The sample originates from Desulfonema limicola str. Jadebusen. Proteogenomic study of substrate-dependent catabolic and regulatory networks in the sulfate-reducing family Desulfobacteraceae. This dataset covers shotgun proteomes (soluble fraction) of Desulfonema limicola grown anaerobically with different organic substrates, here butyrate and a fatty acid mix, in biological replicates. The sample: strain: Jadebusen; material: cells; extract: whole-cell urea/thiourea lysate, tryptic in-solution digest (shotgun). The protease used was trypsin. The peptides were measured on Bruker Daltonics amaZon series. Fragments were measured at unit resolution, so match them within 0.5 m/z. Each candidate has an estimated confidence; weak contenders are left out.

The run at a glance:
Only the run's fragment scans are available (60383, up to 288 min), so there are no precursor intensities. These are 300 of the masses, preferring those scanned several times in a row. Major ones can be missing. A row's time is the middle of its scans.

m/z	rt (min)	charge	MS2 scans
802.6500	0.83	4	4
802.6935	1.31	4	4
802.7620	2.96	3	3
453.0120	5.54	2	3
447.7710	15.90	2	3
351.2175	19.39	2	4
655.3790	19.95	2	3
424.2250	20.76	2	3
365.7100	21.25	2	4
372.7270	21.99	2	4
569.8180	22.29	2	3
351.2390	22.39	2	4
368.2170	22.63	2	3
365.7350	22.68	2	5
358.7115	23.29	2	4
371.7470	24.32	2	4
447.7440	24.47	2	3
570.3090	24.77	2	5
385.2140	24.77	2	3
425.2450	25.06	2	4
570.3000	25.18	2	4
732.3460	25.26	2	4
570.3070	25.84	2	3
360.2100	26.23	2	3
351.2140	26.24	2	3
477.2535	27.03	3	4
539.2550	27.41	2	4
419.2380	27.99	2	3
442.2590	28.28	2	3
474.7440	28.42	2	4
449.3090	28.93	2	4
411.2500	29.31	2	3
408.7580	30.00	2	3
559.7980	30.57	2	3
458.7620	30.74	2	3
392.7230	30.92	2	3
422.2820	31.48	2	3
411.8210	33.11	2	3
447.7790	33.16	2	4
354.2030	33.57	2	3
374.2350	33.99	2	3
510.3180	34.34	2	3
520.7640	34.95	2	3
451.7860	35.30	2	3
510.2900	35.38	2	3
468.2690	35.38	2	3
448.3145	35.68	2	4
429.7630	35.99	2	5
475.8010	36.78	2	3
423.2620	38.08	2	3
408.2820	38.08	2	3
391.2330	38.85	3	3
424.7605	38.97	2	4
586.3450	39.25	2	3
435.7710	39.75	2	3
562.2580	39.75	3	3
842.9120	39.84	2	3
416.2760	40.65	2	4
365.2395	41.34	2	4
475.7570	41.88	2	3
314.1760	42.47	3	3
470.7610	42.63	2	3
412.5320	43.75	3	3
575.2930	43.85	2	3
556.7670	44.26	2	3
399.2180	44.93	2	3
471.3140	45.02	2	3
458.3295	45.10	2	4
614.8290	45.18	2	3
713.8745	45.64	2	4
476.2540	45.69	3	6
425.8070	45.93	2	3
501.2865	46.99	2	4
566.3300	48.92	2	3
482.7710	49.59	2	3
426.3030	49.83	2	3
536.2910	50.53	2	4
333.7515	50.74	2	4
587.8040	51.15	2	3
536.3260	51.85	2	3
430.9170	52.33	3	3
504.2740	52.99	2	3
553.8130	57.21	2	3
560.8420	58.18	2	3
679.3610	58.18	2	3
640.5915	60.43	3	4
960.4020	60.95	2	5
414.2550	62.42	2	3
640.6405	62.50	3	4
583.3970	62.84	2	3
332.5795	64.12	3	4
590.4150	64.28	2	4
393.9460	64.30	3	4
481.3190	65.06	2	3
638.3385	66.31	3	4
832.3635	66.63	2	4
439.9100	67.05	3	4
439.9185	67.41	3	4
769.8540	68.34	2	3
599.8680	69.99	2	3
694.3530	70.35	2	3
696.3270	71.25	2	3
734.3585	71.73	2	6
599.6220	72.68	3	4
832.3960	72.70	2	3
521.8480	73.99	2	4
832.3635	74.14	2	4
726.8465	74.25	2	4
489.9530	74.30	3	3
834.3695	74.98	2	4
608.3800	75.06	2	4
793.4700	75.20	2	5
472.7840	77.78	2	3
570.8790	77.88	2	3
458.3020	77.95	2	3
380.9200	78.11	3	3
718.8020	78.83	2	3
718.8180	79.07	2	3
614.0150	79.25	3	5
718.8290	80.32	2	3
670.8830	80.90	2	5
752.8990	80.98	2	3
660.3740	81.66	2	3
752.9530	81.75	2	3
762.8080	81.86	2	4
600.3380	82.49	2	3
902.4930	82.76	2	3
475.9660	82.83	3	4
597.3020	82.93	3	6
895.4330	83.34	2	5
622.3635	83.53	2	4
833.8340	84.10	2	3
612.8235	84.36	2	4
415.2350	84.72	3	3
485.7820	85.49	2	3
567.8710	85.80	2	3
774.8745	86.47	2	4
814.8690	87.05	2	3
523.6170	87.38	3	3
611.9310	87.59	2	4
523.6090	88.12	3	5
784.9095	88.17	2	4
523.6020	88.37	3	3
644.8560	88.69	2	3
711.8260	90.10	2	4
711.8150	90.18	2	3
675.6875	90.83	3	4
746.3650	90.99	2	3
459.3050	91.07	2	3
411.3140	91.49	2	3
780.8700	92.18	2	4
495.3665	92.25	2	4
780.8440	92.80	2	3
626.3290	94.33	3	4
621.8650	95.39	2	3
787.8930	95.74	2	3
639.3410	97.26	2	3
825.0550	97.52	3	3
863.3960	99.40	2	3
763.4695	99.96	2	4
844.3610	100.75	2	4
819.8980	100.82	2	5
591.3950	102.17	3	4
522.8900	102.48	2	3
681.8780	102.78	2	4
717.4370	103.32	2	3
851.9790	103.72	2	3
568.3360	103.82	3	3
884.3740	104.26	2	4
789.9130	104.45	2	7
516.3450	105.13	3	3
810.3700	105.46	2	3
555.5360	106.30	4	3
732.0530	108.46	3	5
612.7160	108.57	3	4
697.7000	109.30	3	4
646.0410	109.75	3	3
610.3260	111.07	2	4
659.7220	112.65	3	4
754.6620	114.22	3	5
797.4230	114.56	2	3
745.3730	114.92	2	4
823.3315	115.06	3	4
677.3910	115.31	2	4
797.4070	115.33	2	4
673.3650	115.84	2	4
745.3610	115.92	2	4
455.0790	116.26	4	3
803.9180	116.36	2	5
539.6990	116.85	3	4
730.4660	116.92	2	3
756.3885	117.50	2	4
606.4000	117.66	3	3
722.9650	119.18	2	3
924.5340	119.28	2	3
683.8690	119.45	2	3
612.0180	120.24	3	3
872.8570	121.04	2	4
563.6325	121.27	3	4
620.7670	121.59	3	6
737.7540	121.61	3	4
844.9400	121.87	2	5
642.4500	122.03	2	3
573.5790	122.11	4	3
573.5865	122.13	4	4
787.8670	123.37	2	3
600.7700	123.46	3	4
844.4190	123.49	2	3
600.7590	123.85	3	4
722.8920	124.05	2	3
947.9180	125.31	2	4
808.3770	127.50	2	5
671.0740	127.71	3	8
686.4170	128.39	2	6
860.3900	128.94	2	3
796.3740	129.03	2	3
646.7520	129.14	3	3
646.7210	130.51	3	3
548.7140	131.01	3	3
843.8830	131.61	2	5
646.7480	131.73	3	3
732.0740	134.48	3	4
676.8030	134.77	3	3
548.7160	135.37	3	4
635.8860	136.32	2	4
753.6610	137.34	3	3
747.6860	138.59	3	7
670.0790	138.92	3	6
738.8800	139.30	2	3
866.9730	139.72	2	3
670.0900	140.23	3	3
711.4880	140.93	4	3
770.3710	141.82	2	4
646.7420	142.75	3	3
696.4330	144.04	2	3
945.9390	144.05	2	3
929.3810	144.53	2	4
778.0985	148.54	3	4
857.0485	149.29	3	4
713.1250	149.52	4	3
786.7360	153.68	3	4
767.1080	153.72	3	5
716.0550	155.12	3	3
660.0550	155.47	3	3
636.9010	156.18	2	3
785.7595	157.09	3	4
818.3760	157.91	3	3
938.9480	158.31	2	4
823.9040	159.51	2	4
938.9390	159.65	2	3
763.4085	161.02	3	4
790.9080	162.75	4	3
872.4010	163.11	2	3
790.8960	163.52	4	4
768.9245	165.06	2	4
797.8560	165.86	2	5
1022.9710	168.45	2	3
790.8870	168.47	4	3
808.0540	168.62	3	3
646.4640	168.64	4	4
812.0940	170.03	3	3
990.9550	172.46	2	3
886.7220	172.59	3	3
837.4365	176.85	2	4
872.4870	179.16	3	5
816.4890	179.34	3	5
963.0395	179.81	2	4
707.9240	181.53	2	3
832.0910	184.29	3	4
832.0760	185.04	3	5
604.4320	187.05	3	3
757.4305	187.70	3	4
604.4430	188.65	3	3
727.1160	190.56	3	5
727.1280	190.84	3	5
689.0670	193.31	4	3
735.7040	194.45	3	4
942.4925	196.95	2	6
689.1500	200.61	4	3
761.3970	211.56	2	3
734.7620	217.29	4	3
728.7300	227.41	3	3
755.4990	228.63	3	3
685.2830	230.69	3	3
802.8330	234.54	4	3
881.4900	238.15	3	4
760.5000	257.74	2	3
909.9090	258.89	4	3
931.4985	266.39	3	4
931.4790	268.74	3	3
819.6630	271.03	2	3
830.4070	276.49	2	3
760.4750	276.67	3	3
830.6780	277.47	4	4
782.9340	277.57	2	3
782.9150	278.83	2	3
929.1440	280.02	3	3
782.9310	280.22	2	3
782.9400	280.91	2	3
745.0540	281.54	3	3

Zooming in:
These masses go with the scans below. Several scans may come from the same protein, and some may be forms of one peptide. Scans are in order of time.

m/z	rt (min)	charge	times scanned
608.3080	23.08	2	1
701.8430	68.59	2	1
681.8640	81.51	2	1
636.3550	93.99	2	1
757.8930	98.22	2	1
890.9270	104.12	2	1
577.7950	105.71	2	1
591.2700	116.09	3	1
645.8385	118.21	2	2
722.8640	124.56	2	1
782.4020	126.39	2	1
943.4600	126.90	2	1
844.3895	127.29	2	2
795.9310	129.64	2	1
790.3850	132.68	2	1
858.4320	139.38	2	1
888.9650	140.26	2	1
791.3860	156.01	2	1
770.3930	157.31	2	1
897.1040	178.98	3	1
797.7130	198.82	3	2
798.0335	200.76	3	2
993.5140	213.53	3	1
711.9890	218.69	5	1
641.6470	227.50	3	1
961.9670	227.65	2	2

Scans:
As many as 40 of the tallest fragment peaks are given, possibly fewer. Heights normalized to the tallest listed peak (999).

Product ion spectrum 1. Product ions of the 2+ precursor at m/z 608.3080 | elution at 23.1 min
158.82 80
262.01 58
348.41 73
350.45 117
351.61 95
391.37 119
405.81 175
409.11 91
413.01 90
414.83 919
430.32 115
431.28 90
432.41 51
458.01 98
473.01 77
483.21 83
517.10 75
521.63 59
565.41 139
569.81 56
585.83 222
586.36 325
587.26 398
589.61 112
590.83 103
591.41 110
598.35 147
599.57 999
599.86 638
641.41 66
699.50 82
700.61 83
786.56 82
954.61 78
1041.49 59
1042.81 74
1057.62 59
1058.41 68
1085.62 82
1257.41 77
Peaks accounted for: 262.01 is y2 +SR | 430.32 is y4 +PA | 586.36 is y5 +R | 699.50 is y6 +L | 350.45 is y6(2+) | 414.83 is y7(2+) +E | 1057.62 is y9 +ND | 517.10 is b5 | 786.56 is b7 +LR | 954.61 is b9 +PA | 1041.49 is b10 +S | 405.81 is y7-H2O(2+) | 599.57 is precursor-H2O(2+)
Top hit: TGNDELRPASR, more likely than not, 75% / none of these, less likely, 25%

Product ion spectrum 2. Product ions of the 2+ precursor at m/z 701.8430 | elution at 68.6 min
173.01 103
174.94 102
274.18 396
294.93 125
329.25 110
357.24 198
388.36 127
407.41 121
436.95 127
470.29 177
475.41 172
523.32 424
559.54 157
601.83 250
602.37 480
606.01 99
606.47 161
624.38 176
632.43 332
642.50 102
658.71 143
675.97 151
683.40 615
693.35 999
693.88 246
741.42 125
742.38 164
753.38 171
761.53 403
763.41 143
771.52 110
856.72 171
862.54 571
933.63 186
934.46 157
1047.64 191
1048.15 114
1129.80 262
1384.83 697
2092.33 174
Peaks accounted for: 274.18 is y2 +VR | 632.43 is y5 +NED | 761.53 is y6 +E | 862.54 is y7 +T | 933.63 is y8 +A | 601.83 is y11(2+) +GVL | 357.24 is b4 | 470.29 is b5 +L | 642.50 is b7 +AT | 771.52 is b8 +E | 1129.80 is b11 +NED | 624.38 is b7-H2O | 753.38 is b8-H2O | 173.01 is a2 | 329.25 is a4 | 523.32 is b6-H2O or y9(2+) | 693.35 is precursor-H2O(2+)
Top hit: TVGVLATENEDVR, almost certain, 99%

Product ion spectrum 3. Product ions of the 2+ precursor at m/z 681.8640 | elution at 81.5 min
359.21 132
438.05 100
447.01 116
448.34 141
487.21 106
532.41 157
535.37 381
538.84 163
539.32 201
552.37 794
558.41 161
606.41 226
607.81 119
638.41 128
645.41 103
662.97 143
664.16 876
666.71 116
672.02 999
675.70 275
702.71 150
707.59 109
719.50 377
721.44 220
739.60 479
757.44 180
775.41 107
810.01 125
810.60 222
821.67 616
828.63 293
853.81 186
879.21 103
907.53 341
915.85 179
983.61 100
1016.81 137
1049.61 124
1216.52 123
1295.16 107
Peaks accounted for: 448.34 is y4 | 535.37 is y5 +S | 606.41 is y6 +A | 719.50 is y7 +I | 907.53 is y9 +TS | 757.44 is b8 | 828.63 is b9 +A | 539.32 is b6-H2O | 739.60 is b8-H2O | 810.60 is b9-H2O
Top hit: AAITVTSIASTEAK, almost certain, 99%

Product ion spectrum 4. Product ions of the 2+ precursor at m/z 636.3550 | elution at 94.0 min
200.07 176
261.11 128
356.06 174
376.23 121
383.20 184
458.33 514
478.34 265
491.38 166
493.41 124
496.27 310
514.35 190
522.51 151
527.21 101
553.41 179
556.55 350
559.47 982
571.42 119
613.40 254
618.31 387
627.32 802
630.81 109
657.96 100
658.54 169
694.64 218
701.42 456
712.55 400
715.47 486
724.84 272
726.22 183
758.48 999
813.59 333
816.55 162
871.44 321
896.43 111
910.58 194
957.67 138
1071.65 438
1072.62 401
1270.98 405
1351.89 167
Peaks accounted for: 261.11 is y2 +NK | 376.23 is y3 +D | 701.42 is y6 +PDI | 758.48 is y7 +G | 871.44 is y8 +L | 1071.65 is y10 +SL | 514.35 is b5 | 571.42 is b6 +G | 896.43 is b9 +PDI | 383.20 is b4-H2O | 553.41 is b6-H2O | 627.32 is precursor-H2O(2+)
Top hit: TVSLLGPDIDNK, almost certain, 99%

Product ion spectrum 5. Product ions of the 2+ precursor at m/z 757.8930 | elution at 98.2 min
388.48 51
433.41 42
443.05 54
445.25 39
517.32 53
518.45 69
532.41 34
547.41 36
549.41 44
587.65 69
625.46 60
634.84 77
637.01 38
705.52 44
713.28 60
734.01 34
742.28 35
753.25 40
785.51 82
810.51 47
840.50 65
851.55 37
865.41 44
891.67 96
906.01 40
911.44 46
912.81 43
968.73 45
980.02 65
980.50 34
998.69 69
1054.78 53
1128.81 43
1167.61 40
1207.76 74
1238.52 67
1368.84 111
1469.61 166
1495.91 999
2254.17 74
Peaks accounted for: 388.48 is y3 +IQK | 517.32 is y4 +E | 705.52 is y6 +TS | 891.67 is y8 +EG | 1054.78 is y9 +Y | 1167.61 is y10 +I | 634.84 is y11(2+) +T | 810.51 is b7 | 911.44 is b8 +T | 998.69 is b9 +S | 1368.84 is b12 +EIQ | 587.65 is y5-NH3 | 980.50 is b9-H2O | 433.41 is a4
Top hit: VFTIYEGTSEIQK, almost certain, 99%

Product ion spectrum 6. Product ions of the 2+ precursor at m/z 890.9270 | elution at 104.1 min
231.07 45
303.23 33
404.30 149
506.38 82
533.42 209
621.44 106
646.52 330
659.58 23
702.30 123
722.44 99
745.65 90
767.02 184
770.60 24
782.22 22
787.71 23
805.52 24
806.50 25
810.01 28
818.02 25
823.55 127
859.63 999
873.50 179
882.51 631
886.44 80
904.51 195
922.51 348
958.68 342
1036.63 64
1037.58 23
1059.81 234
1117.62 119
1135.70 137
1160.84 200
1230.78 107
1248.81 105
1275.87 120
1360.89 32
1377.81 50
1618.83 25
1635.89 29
Peaks accounted for: 303.23 is y3 +GVK | 404.30 is y4 +T | 533.42 is y5 +E | 646.52 is y6 +L | 745.65 is y7 +V | 859.63 is y8 +N | 958.68 is y9 +V | 1059.81 is y10 +T | 1160.84 is y11 +T | 1275.87 is y12 +D | 767.02 is y14(2+) +EQ | 506.38 is b4 | 621.44 is b5 +D | 722.44 is b6 +T | 823.55 is b7 +T | 922.51 is b8 +V | 1036.63 is b9 +N | 1135.70 is b10 +V | 1248.81 is b11 +L | 1377.81 is b12 +E | 805.52 is b7-H2O | 806.50 is b7-NH3 | 904.51 is b8-H2O | 1117.62 is b10-H2O | 1230.78 is b11-H2O | 1360.89 is b12-NH3 | 1037.58 is b9+i
Top hit: FTEQDTTVNVLETGVK, almost certain, 99%

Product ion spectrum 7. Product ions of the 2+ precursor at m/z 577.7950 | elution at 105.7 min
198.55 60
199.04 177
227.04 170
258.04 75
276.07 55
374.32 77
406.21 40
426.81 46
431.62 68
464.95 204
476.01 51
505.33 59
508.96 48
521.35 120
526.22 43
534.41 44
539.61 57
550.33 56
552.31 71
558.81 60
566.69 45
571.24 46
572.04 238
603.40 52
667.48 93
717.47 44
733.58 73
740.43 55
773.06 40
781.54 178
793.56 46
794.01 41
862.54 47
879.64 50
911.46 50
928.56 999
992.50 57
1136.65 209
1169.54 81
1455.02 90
Peaks accounted for: 276.07 is y2 +EK | 552.31 is y4 +FE | 667.48 is y5 +D | 781.54 is y6 +N | 928.56 is y7 +F | 464.95 is y7(2+) | 521.35 is y8(2+) +L | 227.04 is b2 +LL | 374.32 is b3 +F | 603.40 is b5 +ND | 879.64 is b7 +FE | 534.41 is y4-H2O | 911.46 is y7-NH3 | 733.58 is b6-NH3 | 862.54 is b7-NH3 | 199.04 is a2
Top hit: LLFNDFEEK, almost certain, 99%

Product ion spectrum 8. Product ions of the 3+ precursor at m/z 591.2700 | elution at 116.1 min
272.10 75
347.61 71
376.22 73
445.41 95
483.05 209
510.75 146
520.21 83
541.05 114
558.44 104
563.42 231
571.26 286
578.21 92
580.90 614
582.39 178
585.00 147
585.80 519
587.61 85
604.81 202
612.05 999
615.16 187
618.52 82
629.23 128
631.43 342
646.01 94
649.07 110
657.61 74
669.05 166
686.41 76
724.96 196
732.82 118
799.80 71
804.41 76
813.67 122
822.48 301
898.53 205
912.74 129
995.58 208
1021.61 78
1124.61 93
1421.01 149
Peaks accounted for: 272.10 is y2 +PR | 1021.61 is y8 | 585.00 is y9(2+) +F | 376.22 is b3 +EDM | 898.53 is b7 | 615.16 is b10(2+) +SMI | 799.80 is b13(2+) +DRP
Top hit: EDMEVFFSMIDRPR, more likely than not, 65% / none of these, less likely, 35%

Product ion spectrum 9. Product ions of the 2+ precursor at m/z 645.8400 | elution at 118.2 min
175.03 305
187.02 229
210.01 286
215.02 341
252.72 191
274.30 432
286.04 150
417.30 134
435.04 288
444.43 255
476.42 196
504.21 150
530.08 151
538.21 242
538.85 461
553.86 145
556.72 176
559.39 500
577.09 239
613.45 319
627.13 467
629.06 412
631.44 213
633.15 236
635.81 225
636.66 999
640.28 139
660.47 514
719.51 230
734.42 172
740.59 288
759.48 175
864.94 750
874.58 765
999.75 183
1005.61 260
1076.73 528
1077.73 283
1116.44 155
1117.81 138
Peaks accounted for: 175.03 is y1 +R | 274.30 is y2 +V | 444.43 is y4 +GL | 559.39 is y5 +D | 660.47 is y6 +T | 759.48 is y7 +V | 874.58 is y8 +D | 1005.61 is y9 +M | 1076.73 is y10 +A | 538.85 is y10(2+) | 417.30 is b4 | 631.44 is b6 +DV | 530.08 is y10-H2O(2+) | 613.45 is b6-H2O | 636.66 is precursor-H2O(2+) | 1077.73 is y10+i
Top hit: TIAMDVTDGLVR, almost certain, 99%

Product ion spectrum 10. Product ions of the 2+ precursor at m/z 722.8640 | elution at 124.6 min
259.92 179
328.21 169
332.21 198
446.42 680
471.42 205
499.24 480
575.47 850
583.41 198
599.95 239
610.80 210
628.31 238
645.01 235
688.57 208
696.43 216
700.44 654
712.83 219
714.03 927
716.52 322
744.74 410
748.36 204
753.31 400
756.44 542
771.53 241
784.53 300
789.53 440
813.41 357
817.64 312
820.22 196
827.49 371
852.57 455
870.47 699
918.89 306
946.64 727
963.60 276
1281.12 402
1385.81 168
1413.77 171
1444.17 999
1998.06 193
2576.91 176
Peaks accounted for: 446.42 is y3 +WLK | 575.47 is y4 +E | 688.57 is y5 +I | 817.64 is y6 +E | 946.64 is y7 +E | 645.01 is y10(2+) +ENV | 499.24 is b5 | 628.31 is b6 +E | 870.47 is b8 +EI | 852.57 is b8-H2O | 471.42 is a5 | 714.03 is precursor-H2O(2+)
Top hit: GVENVEEIEWLK, almost certain, 99%

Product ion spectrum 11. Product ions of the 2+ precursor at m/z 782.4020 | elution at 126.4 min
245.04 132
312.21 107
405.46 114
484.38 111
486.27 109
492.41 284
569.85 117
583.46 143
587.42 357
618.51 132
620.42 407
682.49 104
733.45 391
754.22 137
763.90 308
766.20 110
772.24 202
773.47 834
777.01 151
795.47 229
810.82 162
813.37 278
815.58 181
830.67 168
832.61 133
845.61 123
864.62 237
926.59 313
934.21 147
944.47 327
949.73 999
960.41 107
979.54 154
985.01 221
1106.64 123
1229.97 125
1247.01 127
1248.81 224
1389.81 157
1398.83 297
Peaks accounted for: 405.46 is y3 +MVR | 492.41 is y4 +S | 620.42 is y5 +Q | 733.45 is y6 +I | 864.62 is y7 +M | 587.42 is b5 | 944.47 is b8 +LMI | 1389.81 is b12 | 312.21 is b3-H2O | 682.49 is b6-H2O | 926.59 is b8-H2O | 773.47 is precursor-H2O(2+)
Top hit: LTDEQLMIQSMVR, almost certain, 98%

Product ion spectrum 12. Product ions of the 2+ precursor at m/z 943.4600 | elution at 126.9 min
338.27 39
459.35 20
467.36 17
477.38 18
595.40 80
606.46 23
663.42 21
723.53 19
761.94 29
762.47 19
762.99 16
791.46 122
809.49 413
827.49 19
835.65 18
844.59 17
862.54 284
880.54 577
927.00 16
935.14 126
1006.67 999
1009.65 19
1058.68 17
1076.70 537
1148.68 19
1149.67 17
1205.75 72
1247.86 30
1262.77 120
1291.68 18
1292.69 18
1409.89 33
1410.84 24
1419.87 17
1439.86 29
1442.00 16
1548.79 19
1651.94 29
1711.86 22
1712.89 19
Peaks accounted for: 338.27 is y2 +YR | 467.36 is y3 +E | 595.40 is y4 +Q | 723.53 is y5 +Q | 1006.67 is y8 +PVS | 1205.75 is y11 +GAA | 1262.77 is y12 +G | 1409.89 is y13 +F | 761.94 is y14(2+) +L | 1651.94 is y15 +E | 477.38 is b4 | 809.49 is b8 | 880.54 is b9 +A | 1076.70 is b11 +PV | 1419.87 is b14 +SQQ | 1711.86 is b16 +EY | 459.35 is b4-H2O | 606.46 is b5-H2O | 663.42 is b6-H2O | 791.46 is b8-H2O | 862.54 is b9-H2O | 1058.68 is b11-H2O | 1410.84 is y13+i | 1712.89 is b16+i
Top hit: SFELFGGAAPVSQQEYR, almost certain, 99%

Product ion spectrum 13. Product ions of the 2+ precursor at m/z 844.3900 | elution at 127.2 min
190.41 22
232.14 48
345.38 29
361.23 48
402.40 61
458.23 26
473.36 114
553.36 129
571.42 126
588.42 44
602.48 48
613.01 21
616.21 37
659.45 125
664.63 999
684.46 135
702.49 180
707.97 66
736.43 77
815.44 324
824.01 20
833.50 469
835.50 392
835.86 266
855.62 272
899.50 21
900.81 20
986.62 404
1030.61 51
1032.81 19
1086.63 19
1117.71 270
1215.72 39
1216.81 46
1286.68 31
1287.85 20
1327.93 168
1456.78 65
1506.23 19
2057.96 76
Peaks accounted for: 232.14 is y2 +GR | 345.38 is y3 +L | 402.40 is y4 +G | 473.36 is y5 +A | 602.48 is y6 +E | 659.45 is y7 +G | 855.62 is y9 +PV | 986.62 is y10 +M | 1117.71 is y11 +M | 616.21 is y12(2+) +I | 1327.93 is y13 +P | 664.63 is y13(2+) | 707.97 is y14(2+) +S | 736.43 is y15(2+) +G | 361.23 is b4 | 458.23 is b5 +P | 571.42 is b6 +I | 702.49 is b7 +M | 833.50 is b8 +M | 1086.63 is b11 +PVG | 1215.72 is b12 +E | 1286.68 is b13 +A | 1456.78 is b15 +GL | 553.36 is b6-H2O | 684.46 is b7-H2O | 815.44 is b8-H2O | 835.50 is precursor-H2O(2+) | 1287.85 is b13+i
Top hit: DTGSPIMMPVGEAGLGR, almost certain, 99%

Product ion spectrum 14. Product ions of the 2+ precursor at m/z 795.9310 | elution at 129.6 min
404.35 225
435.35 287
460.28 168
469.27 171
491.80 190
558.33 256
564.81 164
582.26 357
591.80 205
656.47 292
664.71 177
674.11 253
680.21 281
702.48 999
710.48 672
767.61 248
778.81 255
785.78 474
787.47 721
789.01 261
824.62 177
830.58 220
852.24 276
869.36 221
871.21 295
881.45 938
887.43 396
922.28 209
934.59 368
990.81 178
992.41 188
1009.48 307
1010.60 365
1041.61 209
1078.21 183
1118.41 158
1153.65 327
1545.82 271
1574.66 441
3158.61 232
Peaks accounted for: 460.28 is y4 | 824.62 is y7 +NSY | 881.45 is y8 +G | 1009.48 is y9 +Q | 469.27 is b4 | 582.26 is b5 +I | 767.61 is b7 +QG | 992.41 is y9-NH3 | 674.11 is y12-H2O(2+) | 710.48 is b6 or y6
Top hit: LLELIQGNSYLGDR, highly likely, 90%

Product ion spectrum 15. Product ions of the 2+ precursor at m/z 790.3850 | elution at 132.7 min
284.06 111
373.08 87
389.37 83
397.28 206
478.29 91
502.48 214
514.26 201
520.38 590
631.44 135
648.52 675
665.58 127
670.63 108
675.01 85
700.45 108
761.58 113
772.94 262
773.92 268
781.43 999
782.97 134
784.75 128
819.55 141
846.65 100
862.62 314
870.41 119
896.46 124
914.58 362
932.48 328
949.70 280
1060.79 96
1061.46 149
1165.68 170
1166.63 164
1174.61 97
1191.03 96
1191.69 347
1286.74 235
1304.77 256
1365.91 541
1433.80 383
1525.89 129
Peaks accounted for: 389.37 is y3 +LEK | 520.38 is y4 +M | 648.52 is y5 +Q | 761.58 is y6 +I | 862.62 is y7 +T | 949.70 is y8 +S | 1165.68 is y10 +SE | 1365.91 is y12 +SI | 502.48 is b5 | 631.44 is b6 +E | 819.55 is b8 +ST | 932.48 is b9 +I | 1060.79 is b10 +Q | 1191.69 is b11 +M | 1304.77 is b12 +L | 1433.80 is b13 +E | 397.28 is b4-H2O | 700.45 is b7-H2O | 914.58 is b9-H2O | 1174.61 is b11-NH3 | 1286.74 is b12-H2O | 781.43 is precursor-H2O(2+)
Top hit: DVSISESTIQMLEK, almost certain, 99%

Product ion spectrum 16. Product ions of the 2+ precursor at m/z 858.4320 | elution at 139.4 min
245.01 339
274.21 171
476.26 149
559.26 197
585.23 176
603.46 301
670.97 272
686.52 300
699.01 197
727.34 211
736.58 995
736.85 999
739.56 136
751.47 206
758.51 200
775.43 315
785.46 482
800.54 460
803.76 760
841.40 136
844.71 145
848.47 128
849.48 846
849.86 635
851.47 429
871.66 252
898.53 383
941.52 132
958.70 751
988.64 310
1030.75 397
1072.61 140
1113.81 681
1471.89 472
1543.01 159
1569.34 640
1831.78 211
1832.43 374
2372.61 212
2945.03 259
Peaks accounted for: 476.26 is y4 | 686.52 is y6 +PI | 800.54 is y7 +N | 871.66 is y8 +A | 958.70 is y9 +S | 751.47 is y14(2+) | 758.51 is b7 | 1030.75 is b10 +SAN | 941.52 is y9-NH3 | 585.23 is y11-H2O(2+) | 898.53 is b9-H2O | 849.48 is precursor-H2O(2+)
Top hit: DVTLTDISANPITLDK, highly likely, 90%

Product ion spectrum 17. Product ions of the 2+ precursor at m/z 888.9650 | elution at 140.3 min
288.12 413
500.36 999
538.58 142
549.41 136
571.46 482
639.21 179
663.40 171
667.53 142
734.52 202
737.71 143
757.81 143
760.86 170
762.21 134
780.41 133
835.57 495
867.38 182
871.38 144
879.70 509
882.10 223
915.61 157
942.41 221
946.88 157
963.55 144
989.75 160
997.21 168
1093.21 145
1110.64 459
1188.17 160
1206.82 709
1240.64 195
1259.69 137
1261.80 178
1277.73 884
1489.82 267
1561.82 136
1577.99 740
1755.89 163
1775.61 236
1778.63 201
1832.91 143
Peaks accounted for: 288.12 is y2 +LR | 500.36 is y4 +PD | 571.46 is y5 +A | 734.52 is y6 +Y | 835.57 is y7 +T | 963.55 is y8 +Q | 1110.64 is y9 +F | 760.86 is y13(2+) | 1577.99 is y14 +G | 538.58 is b6 | 667.53 is b7 +E | 1206.82 is b11 | 1277.73 is b12 +A | 1489.82 is b14 +PD | 1259.69 is b12-H2O | 879.70 is precursor-H2O(2+)
Top hit: AQGPLAEFQTYAPDLR, almost certain, 99%

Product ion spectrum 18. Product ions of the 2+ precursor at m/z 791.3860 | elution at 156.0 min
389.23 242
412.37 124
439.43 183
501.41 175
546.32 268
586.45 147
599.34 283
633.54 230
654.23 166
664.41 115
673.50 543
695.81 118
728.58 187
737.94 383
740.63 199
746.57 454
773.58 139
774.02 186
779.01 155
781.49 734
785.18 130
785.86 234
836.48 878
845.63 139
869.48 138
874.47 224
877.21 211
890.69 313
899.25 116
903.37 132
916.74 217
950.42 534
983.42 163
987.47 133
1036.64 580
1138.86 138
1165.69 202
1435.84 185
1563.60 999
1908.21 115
Peaks accounted for: 439.43 is y3 +YEK | 586.45 is y4 +F | 673.50 is y5 +S | 836.48 is y6 +Y | 1036.64 is y8 +SI | 1165.69 is y9 +E | 546.32 is b5 | 633.54 is b6 +S | 746.57 is b7 +I | 1435.84 is b12 | 728.58 is b7-H2O
Top hit: IGFVESIYSFYEK, almost certain, 99%

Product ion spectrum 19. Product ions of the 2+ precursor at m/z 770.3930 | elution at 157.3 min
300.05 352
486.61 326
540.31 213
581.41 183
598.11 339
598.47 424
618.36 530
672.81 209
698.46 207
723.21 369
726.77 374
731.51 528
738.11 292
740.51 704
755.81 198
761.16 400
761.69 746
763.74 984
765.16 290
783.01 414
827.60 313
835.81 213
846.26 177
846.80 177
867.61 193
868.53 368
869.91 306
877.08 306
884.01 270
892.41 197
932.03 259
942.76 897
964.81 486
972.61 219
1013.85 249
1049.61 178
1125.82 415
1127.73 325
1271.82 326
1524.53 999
Peaks accounted for: 540.31 is y4 | 698.46 is y6 +SA | 942.76 is y8 +PF | 1013.85 is y9 +A | 1127.73 is y10 +N | 300.05 is b3 +SPD | 598.47 is b6 +INA | 581.41 is b6-NH3 | 972.61 is a10 | 761.69 is precursor-H2O(2+)
Top hit: SPDINAPFSAFVFK, almost certain, 99%

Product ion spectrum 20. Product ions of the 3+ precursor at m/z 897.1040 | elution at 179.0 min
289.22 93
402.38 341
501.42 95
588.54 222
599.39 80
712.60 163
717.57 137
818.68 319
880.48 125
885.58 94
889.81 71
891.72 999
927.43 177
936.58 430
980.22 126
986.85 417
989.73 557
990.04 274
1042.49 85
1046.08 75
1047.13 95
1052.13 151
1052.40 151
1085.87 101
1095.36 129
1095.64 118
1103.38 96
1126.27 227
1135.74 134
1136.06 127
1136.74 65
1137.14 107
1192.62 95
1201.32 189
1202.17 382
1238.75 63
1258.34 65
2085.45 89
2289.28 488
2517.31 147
Peaks accounted for: 289.22 is y2 +NR | 402.38 is y3 +I | 501.42 is y4 +V | 588.54 is y5 +S | 717.57 is y6 +E | 818.68 is y7 +T | 989.73 is y17(2+) | 1046.08 is y18(2+) +I | 1202.17 is y21(2+) +AEL | 599.39 is b6 | 936.58 is b17(2+) | 986.85 is b18(2+) +T | 1095.36 is b20(2+) +ES | 1201.32 is b22(2+) +VI | 1258.34 is b23(2+) +N | 1135.74 is b21-H2O(2+) | 712.60 is b7 or b13-H2O(2+)
Top hit: DVAAELIPIFKEDDDSLTESVINR, highly likely, 90%

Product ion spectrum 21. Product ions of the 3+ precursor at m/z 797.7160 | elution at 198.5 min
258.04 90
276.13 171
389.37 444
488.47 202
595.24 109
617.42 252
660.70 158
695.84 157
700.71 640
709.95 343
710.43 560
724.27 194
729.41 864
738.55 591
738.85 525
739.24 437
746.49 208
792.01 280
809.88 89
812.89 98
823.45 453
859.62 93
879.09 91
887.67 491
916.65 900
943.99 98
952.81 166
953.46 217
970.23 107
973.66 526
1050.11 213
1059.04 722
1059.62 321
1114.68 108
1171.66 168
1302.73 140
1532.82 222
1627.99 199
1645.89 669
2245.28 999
Peaks accounted for: 389.37 is y3 +LEK | 488.47 is y4 +V | 617.42 is y5 +E | 746.49 is y6 +E | 859.62 is y7 +I | 916.65 is y8 +G | 973.66 is y9 +G | 970.23 is y17(2+) | 595.24 is b10(2+) | 660.70 is b11(2+) +M | 709.95 is b12(2+) +V | 738.55 is b13(2+) +G | 1532.82 is b14 +G | 1645.89 is b15 +I | 823.45 is b15(2+) | 952.81 is b17(2+) +EE | 2245.28 is b20 +VLE | 1171.66 is b10-NH3 | 1302.73 is b11-NH3 | 879.09 is b16-H2O(2+) | 276.13 is y2 or b5(2+) | 729.41 is b13-H2O(2+) or y6-NH3 | 792.01 is precursor-H2O(3+)
Top hit: HDSIPEQAFYMVGGIEEVLEK, almost certain, 99%

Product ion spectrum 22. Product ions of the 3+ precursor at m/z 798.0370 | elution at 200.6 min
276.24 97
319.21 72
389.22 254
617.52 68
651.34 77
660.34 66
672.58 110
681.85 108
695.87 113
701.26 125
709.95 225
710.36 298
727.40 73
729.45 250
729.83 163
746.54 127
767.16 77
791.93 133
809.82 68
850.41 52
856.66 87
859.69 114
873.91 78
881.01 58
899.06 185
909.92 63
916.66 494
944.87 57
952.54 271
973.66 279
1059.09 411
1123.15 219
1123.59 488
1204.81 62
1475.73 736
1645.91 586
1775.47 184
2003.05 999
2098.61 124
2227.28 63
Peaks accounted for: 276.24 is y2 +EK | 389.22 is y3 +L | 617.52 is y5 +EV | 746.54 is y6 +E | 859.69 is y7 +I | 916.66 is y8 +G | 973.66 is y9 +G | 660.34 is b11(2+) | 709.95 is b12(2+) +V | 1475.73 is b13 +G | 767.16 is b14(2+) +G | 1645.91 is b15 +I | 952.54 is b17(2+) +EE | 2003.05 is b18 +V | 1123.15 is b20(2+) +LE | 2227.28 is b20-H2O | 701.26 is b12-H2O(2+) or b12-NH3(2+) | 729.45 is y6-NH3 or b13-H2O(2+) | 791.93 is precursor-H2O(3+)
Top hit: HDSIPEQAFYMVGGIEEVLEK via the M+1 peak, about even, 50% / HDSIPEQ[+0.9840]AFYMVGGIEEVLEK, less likely, 20% / none of these, less likely, 30%
The 1 Da shift has two readings: isotope or deamidation.

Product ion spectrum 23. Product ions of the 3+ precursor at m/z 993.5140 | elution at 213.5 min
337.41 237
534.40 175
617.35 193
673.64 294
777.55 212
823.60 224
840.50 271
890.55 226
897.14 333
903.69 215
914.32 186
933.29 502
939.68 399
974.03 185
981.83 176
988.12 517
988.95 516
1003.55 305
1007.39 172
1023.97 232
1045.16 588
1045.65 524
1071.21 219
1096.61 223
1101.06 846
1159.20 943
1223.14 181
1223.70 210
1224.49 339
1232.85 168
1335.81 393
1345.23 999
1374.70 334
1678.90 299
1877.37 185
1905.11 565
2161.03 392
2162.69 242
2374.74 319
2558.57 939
Peaks accounted for: 673.64 is y6 | 337.41 is y6(2+) | 903.69 is y8 +DD | 1232.85 is y11 +LSE | 1678.90 is y15 | 1905.11 is y17 +IL | 1045.16 is y19(2+) +IA | 1159.20 is y21(2+) +DI | 1223.14 is y22(2+) +Q | 2558.57 is y23 +L | 534.40 is b4 | 777.55 is b6 +QD | 890.55 is b7 +I | 1003.55 is b8 +I | 974.03 is b17(2+) | 1374.70 is b24(2+)
Top hit: YKELQDIIAILGMEELSEDDKLTVGR, almost certain, 99%

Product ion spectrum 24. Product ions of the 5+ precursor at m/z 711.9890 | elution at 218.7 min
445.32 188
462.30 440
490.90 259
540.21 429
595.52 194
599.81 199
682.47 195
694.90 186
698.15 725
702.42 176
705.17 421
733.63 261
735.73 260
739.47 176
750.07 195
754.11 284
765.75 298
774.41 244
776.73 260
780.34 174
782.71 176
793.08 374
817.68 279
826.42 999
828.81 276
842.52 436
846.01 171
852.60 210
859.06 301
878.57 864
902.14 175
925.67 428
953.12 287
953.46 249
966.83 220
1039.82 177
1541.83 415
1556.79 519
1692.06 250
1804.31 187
Peaks accounted for: nothing assigned
Top hit: unidentified

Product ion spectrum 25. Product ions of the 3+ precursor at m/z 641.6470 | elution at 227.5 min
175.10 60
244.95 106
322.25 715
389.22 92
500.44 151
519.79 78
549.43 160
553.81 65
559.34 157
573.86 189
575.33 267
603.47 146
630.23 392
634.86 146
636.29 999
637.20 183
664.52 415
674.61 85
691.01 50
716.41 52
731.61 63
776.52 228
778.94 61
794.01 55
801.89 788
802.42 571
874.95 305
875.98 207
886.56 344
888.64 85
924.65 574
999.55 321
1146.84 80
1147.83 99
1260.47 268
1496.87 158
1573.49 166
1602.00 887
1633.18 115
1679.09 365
Peaks accounted for: 175.10 is y1 +R | 322.25 is y2 +F | 549.43 is y4 +NI | 664.52 is y5 +D | 389.22 is y6(2+) +I | 924.65 is y7 +F | 1679.09 is y14 | 559.34 is b5 | 886.56 is b8 +DVL | 999.55 is b9 +I | 500.44 is b9(2+) | 1146.84 is b10 +F | 573.86 is b10(2+) | 630.23 is b11(2+) +I | 1602.00 is b14 +DNI | 801.89 is b14(2+) | 874.95 is b15(2+) +F
Top hit: DEEGQDVLIFIDNIFR, almost certain, 99%

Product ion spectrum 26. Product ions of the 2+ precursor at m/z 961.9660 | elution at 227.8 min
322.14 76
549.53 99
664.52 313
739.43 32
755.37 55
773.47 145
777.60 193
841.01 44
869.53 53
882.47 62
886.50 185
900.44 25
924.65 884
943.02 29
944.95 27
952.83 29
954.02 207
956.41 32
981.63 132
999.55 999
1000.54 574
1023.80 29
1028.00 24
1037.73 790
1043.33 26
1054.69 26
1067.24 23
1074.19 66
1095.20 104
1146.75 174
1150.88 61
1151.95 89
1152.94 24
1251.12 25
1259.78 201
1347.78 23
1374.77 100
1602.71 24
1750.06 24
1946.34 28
Same neutral mass as scan 25, in a different charge state and at about the same time. Recurring here: scan 25's b8, b9, b10, y4, y5 and y7.
Peaks accounted for: 549.53 is y4 | 664.52 is y5 +D | 777.60 is y6 +I | 924.65 is y7 +F | 1037.73 is y8 +I | 1150.88 is y9 +L | 773.47 is b7 | 886.50 is b8 +L | 999.55 is b9 +I | 1146.75 is b10 +F | 1259.78 is b11 +I | 1374.77 is b12 +D | 1347.78 is y11-NH3 | 755.37 is b7-H2O | 869.53 is b8-NH3 | 981.63 is b9-H2O | 1000.54 is b9+i
Top hit: DEEGQDVLIFIDNIFR, highly likely, 90%

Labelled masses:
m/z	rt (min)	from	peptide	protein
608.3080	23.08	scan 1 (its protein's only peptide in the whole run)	TGNDELRPASR (uncertain)	Trimethylamine methyltransferase (A0A975BC13), if the peptide is right (rests on one peptide)
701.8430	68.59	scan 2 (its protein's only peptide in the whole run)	TVGVLATENEDVR	hcp (rests on one peptide)
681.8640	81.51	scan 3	AAITVTSIASTEAK	Immunoglobulin-like fold-containing (A0A975B4D1)
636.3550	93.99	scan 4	TVSLLGPDIDNK	Cohesin domain-containing protein (A0A975GIR9)
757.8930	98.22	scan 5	VFTIYEGTSEIQK	bcd
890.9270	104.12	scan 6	FTEQDTTVNVLETGVK	atpD
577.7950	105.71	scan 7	LLFNDFEEK	cdhA
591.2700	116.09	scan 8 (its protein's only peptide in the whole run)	EDMEVFFSMIDRPR (uncertain)	MetE-like domain-containing protein (A0A975B655), if the peptide is right (rests on one peptide)
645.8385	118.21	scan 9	TIAMDVTDGLVR	atpD
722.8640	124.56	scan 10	GVENVEEIEWLK	Immunoglobulin-like fold-containing (A0A975B4D1)
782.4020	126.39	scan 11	LTDEQLMIQSMVR	bcd
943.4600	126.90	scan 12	SFELFGGAAPVSQQEYR	EF-Hand calcium-binding site-containing (A0A975GEW2)
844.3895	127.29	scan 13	DTGSPIMMPVGEAGLGR	atpD
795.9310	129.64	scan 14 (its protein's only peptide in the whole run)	LLELIQGNSYLGDR	Cyclic nucleotide-binding domain-containing protein (A0A975B6D1) (rests on one peptide)
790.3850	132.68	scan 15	DVSISESTIQMLEK	cdhA
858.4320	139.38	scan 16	DVTLTDISANPITLDK	Cohesin domain-containing protein (A0A975GIR9)
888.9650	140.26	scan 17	AQGPLAEFQTYAPDLR	fusA2
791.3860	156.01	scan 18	IGFVESIYSFYEK	atpH
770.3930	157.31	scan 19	SPDINAPFSAFVFK	fusA2
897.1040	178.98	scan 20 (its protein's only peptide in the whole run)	DVAAELIPIFKEDDDSLTESVINR	Uncharacterized protein (A0A975BCL4) (rests on one peptide)
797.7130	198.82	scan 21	HDSIPEQAFYMVGGIEEVLEK	atpD
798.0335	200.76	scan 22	HDSIPEQAFYMVGGIEEVLEK via the M+1 peak (uncertain)	atpD, if the peptide is right
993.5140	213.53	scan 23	YKELQDIIAILGMEELSEDDKLTVGR	atpD
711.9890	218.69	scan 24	not assigned	-
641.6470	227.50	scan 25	DEEGQDVLIFIDNIFR	atpD
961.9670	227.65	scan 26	DEEGQDVLIFIDNIFR	atpD

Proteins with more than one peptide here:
- Scans 3 and 10: 2 peptides of Immunoglobulin-like fold-containing (dnl_07820, A0A975B4D1). These scans cover residues 177-190 and 960-971 of its 1130 residues.
- Scans 4 and 16: 2 peptides of Cohesin domain-containing protein (dnl_46010, A0A975GIR9). These scans cover residues 89-100 and 142-157 of its 170 residues.
- Scans 5 and 11: 2 peptides of Cyclohex-1-ene-1-carbonyl-CoA dehydrogenase (bcd, A0A975B9W8). These scans cover residues 6-18 and 359-371 of its 384 residues.
- Scans 6, 9, 13, 21, 23, 25 and 26: 6 peptides of ATP synthase subunit beta (atpD, A0A975B4D3). These scans cover residues 61-72, 78-94, 124-139, 240-255, 376-401 and 444-464 of its 472 residues. Scan 22 may belong here too.
- Scans 7 and 15: 2 peptides of Carbon monoxide dehydrogenase (cdhA, A0A975B5C7). These scans cover residues 16-29 and 597-605 of its 654 residues.
- Scans 17 and 19: 2 peptides of Elongation factor G (fusA2, A0A975GGN0). These scans cover residues 298-311 and 640-655 of its 692 residues.